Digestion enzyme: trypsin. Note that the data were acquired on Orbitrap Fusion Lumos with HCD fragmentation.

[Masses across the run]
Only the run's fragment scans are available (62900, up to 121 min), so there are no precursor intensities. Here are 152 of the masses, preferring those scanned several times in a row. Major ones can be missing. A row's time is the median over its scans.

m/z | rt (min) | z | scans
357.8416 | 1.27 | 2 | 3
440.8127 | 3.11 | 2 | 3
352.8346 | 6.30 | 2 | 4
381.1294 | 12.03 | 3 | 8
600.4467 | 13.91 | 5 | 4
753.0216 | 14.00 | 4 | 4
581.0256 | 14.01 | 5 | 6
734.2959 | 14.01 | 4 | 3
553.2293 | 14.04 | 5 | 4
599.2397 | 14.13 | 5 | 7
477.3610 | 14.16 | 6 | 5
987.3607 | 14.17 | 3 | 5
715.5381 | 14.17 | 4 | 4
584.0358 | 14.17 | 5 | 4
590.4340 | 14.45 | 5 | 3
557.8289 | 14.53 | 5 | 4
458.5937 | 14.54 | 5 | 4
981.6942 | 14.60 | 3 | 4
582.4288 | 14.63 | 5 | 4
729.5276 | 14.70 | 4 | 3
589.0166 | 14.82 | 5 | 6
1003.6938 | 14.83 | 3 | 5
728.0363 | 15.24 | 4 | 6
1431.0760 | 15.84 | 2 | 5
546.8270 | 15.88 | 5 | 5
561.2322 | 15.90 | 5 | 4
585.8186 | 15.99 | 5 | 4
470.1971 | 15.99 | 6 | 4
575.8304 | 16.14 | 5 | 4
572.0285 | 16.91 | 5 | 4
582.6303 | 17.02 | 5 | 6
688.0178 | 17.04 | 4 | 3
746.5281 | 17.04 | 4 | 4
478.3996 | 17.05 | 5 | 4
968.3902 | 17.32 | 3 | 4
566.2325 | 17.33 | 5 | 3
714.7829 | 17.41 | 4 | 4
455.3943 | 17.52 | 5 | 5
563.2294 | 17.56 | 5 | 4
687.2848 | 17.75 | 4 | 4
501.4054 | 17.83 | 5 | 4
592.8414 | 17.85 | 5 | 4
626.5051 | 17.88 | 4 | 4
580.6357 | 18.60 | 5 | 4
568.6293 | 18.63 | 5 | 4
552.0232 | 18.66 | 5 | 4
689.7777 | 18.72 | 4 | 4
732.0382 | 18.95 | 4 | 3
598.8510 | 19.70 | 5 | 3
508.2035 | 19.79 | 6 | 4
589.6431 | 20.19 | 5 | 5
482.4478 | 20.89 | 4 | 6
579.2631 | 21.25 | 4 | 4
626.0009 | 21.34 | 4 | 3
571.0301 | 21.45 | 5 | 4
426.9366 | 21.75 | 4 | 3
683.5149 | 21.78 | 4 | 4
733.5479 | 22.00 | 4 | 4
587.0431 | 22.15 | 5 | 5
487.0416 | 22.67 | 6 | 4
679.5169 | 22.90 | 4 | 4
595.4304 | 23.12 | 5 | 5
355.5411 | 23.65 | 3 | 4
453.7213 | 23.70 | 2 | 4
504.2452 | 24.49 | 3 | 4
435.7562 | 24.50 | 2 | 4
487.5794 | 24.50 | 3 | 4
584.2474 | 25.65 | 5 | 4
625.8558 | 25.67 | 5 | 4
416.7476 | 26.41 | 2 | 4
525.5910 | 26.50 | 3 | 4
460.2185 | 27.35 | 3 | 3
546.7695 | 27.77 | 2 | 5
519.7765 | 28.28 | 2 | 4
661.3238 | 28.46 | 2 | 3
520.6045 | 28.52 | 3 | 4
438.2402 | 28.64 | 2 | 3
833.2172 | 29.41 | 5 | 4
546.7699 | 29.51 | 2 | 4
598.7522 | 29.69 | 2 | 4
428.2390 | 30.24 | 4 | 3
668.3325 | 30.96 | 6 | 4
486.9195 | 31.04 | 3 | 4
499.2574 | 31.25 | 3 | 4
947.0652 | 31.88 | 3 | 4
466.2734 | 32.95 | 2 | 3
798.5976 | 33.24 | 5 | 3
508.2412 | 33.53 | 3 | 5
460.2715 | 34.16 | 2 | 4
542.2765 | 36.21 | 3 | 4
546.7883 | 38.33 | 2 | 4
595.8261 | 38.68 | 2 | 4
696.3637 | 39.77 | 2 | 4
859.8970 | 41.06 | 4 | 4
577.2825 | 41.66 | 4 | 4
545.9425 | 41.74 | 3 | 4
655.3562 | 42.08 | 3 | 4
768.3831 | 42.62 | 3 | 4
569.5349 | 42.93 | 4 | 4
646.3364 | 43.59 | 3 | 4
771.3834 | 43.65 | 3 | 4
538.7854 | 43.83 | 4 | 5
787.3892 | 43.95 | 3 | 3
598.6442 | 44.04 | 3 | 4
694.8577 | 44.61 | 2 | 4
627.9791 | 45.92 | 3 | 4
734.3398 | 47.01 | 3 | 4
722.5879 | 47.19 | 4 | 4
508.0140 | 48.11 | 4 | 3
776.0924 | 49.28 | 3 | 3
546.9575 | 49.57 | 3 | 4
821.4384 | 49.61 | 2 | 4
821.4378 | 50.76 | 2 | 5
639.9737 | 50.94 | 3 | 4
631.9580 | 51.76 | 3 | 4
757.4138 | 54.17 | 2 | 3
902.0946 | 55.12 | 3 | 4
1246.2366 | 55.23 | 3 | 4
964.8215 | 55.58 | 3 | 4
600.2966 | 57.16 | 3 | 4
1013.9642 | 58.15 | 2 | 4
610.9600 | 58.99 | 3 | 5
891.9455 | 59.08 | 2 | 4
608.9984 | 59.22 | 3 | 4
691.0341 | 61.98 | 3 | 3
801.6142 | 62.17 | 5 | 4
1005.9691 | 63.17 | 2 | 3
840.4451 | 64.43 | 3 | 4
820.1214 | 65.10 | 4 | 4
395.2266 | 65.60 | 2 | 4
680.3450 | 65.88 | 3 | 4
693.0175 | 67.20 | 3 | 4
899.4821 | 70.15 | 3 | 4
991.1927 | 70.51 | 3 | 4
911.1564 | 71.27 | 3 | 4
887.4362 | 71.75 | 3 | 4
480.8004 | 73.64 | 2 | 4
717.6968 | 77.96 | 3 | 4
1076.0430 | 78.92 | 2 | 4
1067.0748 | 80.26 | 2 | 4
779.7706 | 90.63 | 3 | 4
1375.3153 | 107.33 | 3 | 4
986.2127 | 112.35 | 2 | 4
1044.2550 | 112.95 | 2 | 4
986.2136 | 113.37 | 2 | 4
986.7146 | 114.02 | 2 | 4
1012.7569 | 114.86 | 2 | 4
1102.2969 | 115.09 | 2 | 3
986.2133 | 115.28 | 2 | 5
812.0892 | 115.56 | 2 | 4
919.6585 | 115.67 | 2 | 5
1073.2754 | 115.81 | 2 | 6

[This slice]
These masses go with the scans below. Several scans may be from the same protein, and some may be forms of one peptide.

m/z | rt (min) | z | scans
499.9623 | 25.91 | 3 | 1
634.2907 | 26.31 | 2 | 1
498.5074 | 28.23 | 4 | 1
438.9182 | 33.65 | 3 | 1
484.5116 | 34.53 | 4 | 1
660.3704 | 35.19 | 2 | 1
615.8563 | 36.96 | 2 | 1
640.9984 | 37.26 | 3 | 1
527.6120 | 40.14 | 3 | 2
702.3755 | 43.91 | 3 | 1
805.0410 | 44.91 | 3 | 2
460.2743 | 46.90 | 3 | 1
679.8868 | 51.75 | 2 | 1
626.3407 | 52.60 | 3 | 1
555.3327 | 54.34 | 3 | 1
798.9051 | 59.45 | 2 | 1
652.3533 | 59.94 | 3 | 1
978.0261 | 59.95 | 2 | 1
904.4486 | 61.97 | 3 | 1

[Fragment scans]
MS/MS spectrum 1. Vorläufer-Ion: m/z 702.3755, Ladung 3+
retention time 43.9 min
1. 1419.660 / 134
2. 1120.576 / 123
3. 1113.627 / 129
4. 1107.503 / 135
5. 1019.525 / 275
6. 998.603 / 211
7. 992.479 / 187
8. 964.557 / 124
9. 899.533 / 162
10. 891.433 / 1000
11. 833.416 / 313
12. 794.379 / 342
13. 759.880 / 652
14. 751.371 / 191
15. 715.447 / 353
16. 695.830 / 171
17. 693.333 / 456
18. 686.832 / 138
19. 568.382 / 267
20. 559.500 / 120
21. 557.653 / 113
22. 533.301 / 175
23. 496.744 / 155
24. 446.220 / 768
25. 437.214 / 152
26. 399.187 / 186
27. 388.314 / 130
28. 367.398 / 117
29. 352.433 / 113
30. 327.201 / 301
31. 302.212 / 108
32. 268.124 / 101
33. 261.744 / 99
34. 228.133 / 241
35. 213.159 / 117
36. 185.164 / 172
Matches:
* KVLNIFPSVDTPTC[Carbamidomethyl]ATSVR (very high, 99%)
Ions assigned: y5 at 533.301 | y6 at 693.333 | y7 at 794.379 | y8 at 891.433 | y8²⁺ at 446.220 | y9 at 992.479 | y9²⁺ at 496.744 | y10 at 1107.503 | y13²⁺ at 695.830 | b5 at 568.382 | b6 at 715.447 | b8 at 899.533 | b9 at 998.603 | b10 at 1113.627 | y8-H2O²⁺ at 437.214 | y13-H2O²⁺ at 686.832 | int VL-CO at 185.164 | int VL at 213.159 | int LN at 228.133 | int VLN at 327.201 | int PSVD at 399.187

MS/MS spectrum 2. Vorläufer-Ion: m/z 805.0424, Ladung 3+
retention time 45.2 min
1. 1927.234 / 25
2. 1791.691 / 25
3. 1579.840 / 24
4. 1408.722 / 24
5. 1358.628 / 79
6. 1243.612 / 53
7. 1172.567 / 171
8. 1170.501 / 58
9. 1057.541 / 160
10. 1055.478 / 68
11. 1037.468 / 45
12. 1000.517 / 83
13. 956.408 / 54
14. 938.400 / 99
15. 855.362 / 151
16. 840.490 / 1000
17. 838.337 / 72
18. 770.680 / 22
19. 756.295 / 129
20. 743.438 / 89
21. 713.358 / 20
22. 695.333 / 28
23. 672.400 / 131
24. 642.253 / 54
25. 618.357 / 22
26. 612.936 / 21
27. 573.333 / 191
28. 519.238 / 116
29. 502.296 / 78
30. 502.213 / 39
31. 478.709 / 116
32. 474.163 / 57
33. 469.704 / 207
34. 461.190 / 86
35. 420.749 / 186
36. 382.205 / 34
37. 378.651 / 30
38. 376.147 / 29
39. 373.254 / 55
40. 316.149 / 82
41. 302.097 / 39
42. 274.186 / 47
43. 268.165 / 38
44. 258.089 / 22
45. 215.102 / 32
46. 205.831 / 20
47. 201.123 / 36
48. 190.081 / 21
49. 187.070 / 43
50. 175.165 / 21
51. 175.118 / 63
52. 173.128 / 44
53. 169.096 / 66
Matches:
* C[Carbamidomethyl]PDTPANVTVDADGC[Carbamidomethyl]PAVAEVVR (very high, 99%)
Ions assigned: y1 at 175.118 | y2 at 274.186 | y3 at 373.254 | y4 at 502.296 | y5 at 573.333 | y6 at 672.400 | y7 at 743.438 | y8 at 840.490 | y8²⁺ at 420.749 | y9 at 1000.517 | y10 at 1057.541 | y11 at 1172.567 | y12 at 1243.612 | y13 at 1358.628 | b2 at 258.089 | b4 at 474.163 | b6 at 642.253 | b7 at 756.295 | b8 at 855.362 | b9 at 956.408 | b10 at 1055.478 | b11 at 1170.501 | b8-NH3 at 838.337 | b9-H2O at 938.400 | b10-H2O at 1037.468 | int PA at 169.096 | int VT-CO at 173.128 | int DA at 187.070 | int VT at 201.123 | int VD at 215.102 | int PAV at 268.165 | int DAD at 302.097 | int TVD at 316.149 | int PANV at 382.205

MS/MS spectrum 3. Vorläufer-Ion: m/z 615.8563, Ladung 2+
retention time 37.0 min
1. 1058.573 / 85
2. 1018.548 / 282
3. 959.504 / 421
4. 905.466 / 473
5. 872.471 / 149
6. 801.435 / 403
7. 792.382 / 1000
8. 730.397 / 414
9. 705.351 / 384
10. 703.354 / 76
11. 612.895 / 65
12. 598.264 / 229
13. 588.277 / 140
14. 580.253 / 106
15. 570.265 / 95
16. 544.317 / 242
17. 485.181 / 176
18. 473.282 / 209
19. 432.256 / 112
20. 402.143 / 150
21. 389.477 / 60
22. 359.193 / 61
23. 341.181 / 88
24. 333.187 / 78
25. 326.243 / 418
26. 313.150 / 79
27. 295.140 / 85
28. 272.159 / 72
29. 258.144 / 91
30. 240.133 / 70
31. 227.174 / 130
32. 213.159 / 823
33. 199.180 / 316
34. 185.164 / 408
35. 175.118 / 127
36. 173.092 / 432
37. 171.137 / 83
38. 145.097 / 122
Matches:
* IVITTQESAIR (low, 60%)
Ions assigned: y1 at 175.118 | y8 at 905.466 | y9 at 1018.548 | b2 at 213.159 | b3 at 326.243 | b8 at 872.471 | a2 at 185.164
Likely co-fragmented peptide: TAVSAAWAGAGIR (2+, m/z 615.83): b2 at 173.092 | b3 at 272.159 | b4 at 359.193 | y5 at 473.282 | y6 at 544.317 | y7 at 730.397 | y8 at 801.435 | y10 at 959.504 | y11 at 1058.573

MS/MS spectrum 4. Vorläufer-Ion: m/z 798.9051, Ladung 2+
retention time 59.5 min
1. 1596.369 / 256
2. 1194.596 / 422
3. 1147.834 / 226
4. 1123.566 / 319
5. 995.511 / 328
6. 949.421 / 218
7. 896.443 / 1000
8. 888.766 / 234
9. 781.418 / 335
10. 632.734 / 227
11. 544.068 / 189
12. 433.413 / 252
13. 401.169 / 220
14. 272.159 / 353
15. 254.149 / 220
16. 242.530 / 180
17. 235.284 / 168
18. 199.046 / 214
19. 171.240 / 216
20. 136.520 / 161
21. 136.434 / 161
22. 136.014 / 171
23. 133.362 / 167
Matches:
* GLTMAQVDAIFSSTR (high, 90%)
Ions assigned: y7 at 781.418 | y8 at 896.443 | y9 at 995.511 | y10 at 1123.566 | y11 at 1194.596 | b3 at 272.159 | b3-H2O at 254.149

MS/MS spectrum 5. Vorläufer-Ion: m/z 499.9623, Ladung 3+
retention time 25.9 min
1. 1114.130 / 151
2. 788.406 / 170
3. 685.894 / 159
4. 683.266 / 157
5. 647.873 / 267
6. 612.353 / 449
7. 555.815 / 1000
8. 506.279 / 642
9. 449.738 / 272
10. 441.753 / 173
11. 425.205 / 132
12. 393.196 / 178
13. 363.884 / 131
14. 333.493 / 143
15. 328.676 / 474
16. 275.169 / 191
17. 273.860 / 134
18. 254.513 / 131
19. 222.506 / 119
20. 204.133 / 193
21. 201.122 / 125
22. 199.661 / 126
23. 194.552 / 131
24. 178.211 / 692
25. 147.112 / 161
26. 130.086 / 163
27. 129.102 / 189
Matches:
* IRRDDEIIVIAGK (very high, 99%)
Ions assigned: y1 at 147.112 | y2 at 204.133 | y3 at 275.169 | b5²⁺ at 328.676 | b6²⁺ at 393.196 | b7²⁺ at 449.738 | b8²⁺ at 506.279 | b9²⁺ at 555.815 | b10²⁺ at 612.353 | b11²⁺ at 647.873 | y1-H2O at 129.102 | y1-NH3 at 130.086

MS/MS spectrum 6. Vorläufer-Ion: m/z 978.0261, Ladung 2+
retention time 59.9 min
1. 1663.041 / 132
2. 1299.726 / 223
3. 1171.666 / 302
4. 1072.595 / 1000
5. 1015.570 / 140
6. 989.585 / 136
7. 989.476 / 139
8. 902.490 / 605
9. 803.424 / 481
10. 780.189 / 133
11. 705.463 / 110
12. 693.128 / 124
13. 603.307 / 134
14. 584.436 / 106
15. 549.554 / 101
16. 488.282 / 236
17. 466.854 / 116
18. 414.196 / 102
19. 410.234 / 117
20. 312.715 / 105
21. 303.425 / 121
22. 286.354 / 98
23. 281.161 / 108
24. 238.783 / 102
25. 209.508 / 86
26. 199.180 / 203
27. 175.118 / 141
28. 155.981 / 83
Matches:
* LIGADGEQVGIVSIDEALR (very high, 99%)
Ions assigned: y1 at 175.118 | y4 at 488.282 | y5 at 603.307 | y7 at 803.424 | y8 at 902.490 | y9 at 1015.570 | y10 at 1072.595 | y11 at 1171.666 | y12 at 1299.726 | a2 at 199.180 | int GEQV at 414.196

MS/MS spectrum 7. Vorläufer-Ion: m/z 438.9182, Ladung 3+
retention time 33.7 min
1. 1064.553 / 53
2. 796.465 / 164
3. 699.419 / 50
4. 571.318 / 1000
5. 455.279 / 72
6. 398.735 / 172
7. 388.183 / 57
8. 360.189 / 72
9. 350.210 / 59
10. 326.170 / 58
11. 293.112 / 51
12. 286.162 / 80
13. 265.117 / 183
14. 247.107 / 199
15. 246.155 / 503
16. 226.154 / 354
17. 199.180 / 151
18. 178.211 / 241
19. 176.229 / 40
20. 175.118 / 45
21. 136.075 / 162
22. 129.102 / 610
Matches:
* EYIIPKPLDAR (very high, 99%)
Ions assigned: y1 at 175.118 | y2 at 246.155 | y5 at 571.318 | y5²⁺ at 286.162 | y6 at 699.419 | y6²⁺ at 350.210 | y7 at 796.465 | y7²⁺ at 398.735 | y8²⁺ at 455.279 | b2 at 293.112 | b3-H2O at 388.183 | a2 at 265.117 | int PK at 226.154 | int PLD at 326.170 | Imm-Y at 136.075

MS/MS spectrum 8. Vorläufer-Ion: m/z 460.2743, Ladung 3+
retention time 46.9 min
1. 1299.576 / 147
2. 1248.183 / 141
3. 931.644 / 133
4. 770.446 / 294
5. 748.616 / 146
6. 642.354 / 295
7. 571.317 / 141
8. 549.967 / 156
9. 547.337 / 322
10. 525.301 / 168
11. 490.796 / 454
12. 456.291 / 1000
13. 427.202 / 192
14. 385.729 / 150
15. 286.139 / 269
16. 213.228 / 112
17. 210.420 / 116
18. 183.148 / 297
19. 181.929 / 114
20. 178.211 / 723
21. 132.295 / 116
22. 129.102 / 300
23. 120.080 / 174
Matches:
* DGILPLKADPLAR (very high, 99%)
Ions assigned: y4 at 456.291 | y5 at 571.317 | y6 at 642.354 | y7 at 770.446 | y7²⁺ at 385.729 | y9²⁺ at 490.796 | y10²⁺ at 547.337 | b3 at 286.139 | int PLKAD at 525.301

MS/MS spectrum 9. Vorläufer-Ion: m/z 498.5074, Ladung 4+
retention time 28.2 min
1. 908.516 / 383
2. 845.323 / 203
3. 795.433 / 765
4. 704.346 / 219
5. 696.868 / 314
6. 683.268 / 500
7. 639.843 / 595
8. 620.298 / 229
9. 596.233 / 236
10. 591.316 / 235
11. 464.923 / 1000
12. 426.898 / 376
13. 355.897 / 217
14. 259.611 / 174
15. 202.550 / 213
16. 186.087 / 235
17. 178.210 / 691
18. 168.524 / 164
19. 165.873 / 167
Matches:
* ANNNGKNPSWLSYEKLR (high, 90%)
Ions assigned: y6 at 795.433 | y7 at 908.516 | y9²⁺ at 591.316 | y10²⁺ at 639.843 | y10³⁺ at 426.898 | y11²⁺ at 696.868 | b2 at 186.087

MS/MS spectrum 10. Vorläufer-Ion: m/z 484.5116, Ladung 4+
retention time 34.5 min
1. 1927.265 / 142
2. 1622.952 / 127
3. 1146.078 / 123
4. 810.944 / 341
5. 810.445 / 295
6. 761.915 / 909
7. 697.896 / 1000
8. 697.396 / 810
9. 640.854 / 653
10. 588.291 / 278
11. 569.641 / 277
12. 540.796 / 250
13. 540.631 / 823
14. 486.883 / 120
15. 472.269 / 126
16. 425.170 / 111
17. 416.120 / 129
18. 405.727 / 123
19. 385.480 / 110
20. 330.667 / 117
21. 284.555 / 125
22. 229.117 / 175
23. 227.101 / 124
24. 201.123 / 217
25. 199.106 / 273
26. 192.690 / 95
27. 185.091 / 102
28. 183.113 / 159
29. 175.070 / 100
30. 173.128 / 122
Matches:
* LDSPELSLHERELLQR (high, 90%)
Ions assigned: y7²⁺ at 472.269 | y8²⁺ at 540.796 | y10²⁺ at 640.854 | y11²⁺ at 697.396 | y12²⁺ at 761.915 | y13²⁺ at 810.445 | y13³⁺ at 540.631 | y13⁴⁺ at 405.727 | y14³⁺ at 569.641 | b2 at 229.117 | a2 at 201.123 | int SP at 185.091 | int PE-CO at 199.106 | int PE at 227.101 | y11²⁺ M+1 at 697.896 | y13²⁺ M+1 at 810.944

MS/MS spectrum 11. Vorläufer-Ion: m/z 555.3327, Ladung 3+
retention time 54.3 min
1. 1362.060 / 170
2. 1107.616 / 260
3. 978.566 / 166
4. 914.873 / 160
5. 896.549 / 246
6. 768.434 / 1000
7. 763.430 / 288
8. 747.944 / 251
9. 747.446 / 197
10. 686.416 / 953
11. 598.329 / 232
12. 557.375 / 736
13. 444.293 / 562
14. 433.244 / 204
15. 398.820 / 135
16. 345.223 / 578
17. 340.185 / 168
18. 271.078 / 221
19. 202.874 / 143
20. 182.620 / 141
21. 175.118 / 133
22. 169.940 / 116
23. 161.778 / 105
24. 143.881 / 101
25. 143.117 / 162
Matches:
* GIVRVQDPLEIVGLR (very high, 99%)
Ions assigned: y1 at 175.118 | y3 at 345.223 | y4 at 444.293 | y5 at 557.375 | y6 at 686.416 | y8 at 896.549 | y13²⁺ at 747.446 | b7 at 768.434 | b8²⁺ at 433.244 | b9 at 978.566 | b10 at 1107.616 | a2 at 143.117 | int PLE at 340.185 | y13²⁺ M+1 at 747.944

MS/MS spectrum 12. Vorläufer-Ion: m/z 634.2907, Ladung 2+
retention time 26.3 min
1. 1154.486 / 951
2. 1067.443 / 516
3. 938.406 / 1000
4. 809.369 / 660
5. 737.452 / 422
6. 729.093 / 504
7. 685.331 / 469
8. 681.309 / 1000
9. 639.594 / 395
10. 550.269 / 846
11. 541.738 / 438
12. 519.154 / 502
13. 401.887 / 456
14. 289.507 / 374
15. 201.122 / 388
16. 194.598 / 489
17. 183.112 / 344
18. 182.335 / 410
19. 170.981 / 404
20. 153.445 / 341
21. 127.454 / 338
Matches: not identified

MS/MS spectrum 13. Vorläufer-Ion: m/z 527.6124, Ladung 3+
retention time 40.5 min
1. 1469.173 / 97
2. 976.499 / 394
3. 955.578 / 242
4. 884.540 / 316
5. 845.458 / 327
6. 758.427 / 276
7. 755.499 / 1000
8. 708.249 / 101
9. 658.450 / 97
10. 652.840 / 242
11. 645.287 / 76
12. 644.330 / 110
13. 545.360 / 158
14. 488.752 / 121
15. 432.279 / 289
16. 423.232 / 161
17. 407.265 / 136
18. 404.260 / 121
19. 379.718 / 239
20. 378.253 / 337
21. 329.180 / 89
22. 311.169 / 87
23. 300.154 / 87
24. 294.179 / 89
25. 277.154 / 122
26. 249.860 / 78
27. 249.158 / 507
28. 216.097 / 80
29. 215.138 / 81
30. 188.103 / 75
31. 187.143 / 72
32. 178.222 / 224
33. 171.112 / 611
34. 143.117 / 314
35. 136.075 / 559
Matches:
* YLNTIMSPWATKR (high, 90%)
Ions assigned: y3 at 404.260 | y6 at 758.427 | y6²⁺ at 379.718 | y7 at 845.458 | y7²⁺ at 423.232 | y8 at 976.499 | y8²⁺ at 488.752 | y11²⁺ at 652.840 | b2 at 277.154 | y11-NH3²⁺ at 644.330 | a2 at 249.158 | int TI-CO at 187.143 | int NT-CO at 188.103 | int TI at 215.138 | int NT at 216.097 | int LNT-H2O at 311.169 | int LNT at 329.180 | Imm-Y at 136.075
Likely co-fragmented peptide: VAEPLITLAK (2+, m/z 527.83): b2 at 171.112 | b3 at 300.154 | y4 at 432.279 | y5 at 545.360 | y6 at 658.450 | y7 at 755.499 | y8 at 884.540 | y9 at 955.578

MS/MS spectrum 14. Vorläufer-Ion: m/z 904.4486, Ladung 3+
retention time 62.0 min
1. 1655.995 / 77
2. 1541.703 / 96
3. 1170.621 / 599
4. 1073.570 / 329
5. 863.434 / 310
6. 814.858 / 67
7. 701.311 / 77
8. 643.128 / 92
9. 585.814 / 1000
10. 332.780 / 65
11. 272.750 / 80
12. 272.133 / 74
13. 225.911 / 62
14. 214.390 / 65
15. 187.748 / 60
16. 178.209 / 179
Matches:
* MYNDYLGHSSFILPPLPNTQFTR (low, 60%)
Ions assigned: y7 at 863.434 | y9 at 1073.570 | y10 at 1170.621 | y10²⁺ at 585.814 | b13 at 1541.703

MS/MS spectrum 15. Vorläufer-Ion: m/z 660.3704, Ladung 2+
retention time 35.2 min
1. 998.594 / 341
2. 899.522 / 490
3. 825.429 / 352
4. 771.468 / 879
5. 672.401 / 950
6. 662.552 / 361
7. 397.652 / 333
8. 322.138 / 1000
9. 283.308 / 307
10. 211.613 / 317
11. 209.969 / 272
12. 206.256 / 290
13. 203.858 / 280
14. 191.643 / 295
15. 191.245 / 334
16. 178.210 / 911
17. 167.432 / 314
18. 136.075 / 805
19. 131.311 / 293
Matches:
* TGYVQVGGLQVAK (high, 90%)
Ions assigned: y7 at 672.401 | y8 at 771.468 | y9 at 899.522 | y10 at 998.594 | b3 at 322.138 | Imm-Y at 136.075

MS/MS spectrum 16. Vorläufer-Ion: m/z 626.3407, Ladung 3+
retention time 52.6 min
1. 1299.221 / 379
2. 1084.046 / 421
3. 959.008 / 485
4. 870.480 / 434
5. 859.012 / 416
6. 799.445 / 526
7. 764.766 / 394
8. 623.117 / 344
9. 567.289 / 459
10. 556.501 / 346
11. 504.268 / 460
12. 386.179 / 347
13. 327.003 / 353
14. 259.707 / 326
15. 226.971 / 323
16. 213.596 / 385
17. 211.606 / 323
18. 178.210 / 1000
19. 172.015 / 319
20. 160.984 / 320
Matches:
* RLVPGFEAPVMLAYSAR (low, 60%)
Ions assigned: y5 at 567.289 | y9²⁺ at 504.268 | b7 at 799.445 | b8 at 870.480

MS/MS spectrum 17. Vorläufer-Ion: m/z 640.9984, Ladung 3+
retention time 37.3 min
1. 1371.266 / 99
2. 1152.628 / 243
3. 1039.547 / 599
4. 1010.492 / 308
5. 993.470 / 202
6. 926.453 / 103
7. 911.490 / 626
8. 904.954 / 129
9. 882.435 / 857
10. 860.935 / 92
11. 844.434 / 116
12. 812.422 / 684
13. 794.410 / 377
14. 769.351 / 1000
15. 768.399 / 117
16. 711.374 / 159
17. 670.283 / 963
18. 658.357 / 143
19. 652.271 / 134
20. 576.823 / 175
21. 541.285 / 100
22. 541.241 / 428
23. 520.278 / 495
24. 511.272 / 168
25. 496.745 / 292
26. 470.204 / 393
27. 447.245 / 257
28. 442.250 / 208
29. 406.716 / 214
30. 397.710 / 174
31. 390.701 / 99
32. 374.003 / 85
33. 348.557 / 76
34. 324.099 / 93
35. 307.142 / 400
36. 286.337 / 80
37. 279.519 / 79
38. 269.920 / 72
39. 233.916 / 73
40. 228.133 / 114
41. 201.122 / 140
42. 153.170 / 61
Matches:
* LSGRPEATVQLVEQYCK (very high, 99%)
Ions assigned: y4 at 541.241 | y5 at 670.283 | y6 at 769.351 | y7 at 882.435 | y8 at 1010.492 | y15²⁺ at 860.935 | b2 at 201.122 | b7 at 711.374 | b8 at 812.422 | b8²⁺ at 406.716 | b9 at 911.490 | b10 at 1039.547 | b10²⁺ at 520.278 | b11 at 1152.628 | b11²⁺ at 576.823 | y5-H2O at 652.271 | y8-NH3 at 993.470 | y8-H2O²⁺ at 496.745 | b8-H2O at 794.410 | b8-H2O²⁺ at 397.710 | b9-H2O²⁺ at 447.245 | b10-H2O²⁺ at 511.272 | int VQ at 228.133

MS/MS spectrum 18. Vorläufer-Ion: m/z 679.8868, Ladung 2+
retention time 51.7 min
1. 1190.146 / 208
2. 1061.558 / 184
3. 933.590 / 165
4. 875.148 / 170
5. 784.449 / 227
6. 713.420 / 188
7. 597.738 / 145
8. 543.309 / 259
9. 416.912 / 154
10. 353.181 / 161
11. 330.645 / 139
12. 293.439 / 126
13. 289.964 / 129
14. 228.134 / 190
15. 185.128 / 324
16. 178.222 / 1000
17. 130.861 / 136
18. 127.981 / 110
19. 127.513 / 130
Matches:
* ALLNYAGLPADLK (high, 90%)
Ions assigned: y5 at 543.309 | y7 at 713.420 | y8 at 784.449 | y10 at 1061.558 | b2 at 185.128

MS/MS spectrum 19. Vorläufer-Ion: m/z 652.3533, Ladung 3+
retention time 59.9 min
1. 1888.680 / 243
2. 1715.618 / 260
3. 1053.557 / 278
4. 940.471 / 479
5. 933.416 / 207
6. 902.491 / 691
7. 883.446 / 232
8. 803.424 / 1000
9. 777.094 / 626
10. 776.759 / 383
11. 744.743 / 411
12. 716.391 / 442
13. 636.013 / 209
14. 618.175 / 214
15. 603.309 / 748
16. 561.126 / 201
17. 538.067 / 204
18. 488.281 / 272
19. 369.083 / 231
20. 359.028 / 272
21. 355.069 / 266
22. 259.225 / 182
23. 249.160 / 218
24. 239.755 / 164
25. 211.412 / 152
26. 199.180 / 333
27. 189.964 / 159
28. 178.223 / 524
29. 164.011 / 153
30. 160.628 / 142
Same neutral mass as scan 6, at another charge and at about the same time. Shared peaks include that scan's y4, y5, y7 and y8.
Matches:
* LIGADGEQVGIVSIDEALR (high, 90%)
Ions assigned: y4 at 488.281 | y5 at 603.309 | y6 at 716.391 | y7 at 803.424 | y8 at 902.491 | b9 at 883.446 | b10 at 940.471 | b11 at 1053.557 | a2 at 199.180

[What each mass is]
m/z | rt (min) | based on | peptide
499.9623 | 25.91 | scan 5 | IRRDDEIIVIAGK
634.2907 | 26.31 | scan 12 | no label
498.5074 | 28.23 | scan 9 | ANNNGKNPSWLSYEKLR
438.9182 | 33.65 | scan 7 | EYIIPKPLDAR
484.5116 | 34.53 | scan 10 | LDSPELSLHERELLQR
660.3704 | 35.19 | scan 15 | TGYVQVGGLQVAK
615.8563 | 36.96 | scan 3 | IVITTQESAIR (uncertain)
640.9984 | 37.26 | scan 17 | LSGRPEATVQLVEQYCK
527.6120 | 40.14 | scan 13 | YLNTIMSPWATKR
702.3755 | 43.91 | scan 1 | KVLNIFPSVDTPTC[Carbamidomethyl]ATSVR
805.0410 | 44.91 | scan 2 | C[Carbamidomethyl]PDTPANVTVDADGC[Carbamidomethyl]PAVAEVVR
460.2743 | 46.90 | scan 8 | DGILPLKADPLAR
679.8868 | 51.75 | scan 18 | ALLNYAGLPADLK
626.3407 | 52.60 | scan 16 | RLVPGFEAPVMLAYSAR (uncertain)
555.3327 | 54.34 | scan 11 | GIVRVQDPLEIVGLR
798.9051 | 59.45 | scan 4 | GLTMAQVDAIFSSTR
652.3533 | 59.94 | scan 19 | LIGADGEQVGIVSIDEALR
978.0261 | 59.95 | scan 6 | LIGADGEQVGIVSIDEALR
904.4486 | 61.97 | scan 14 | MYNDYLGHSSFILPPLPNTQFTR (uncertain)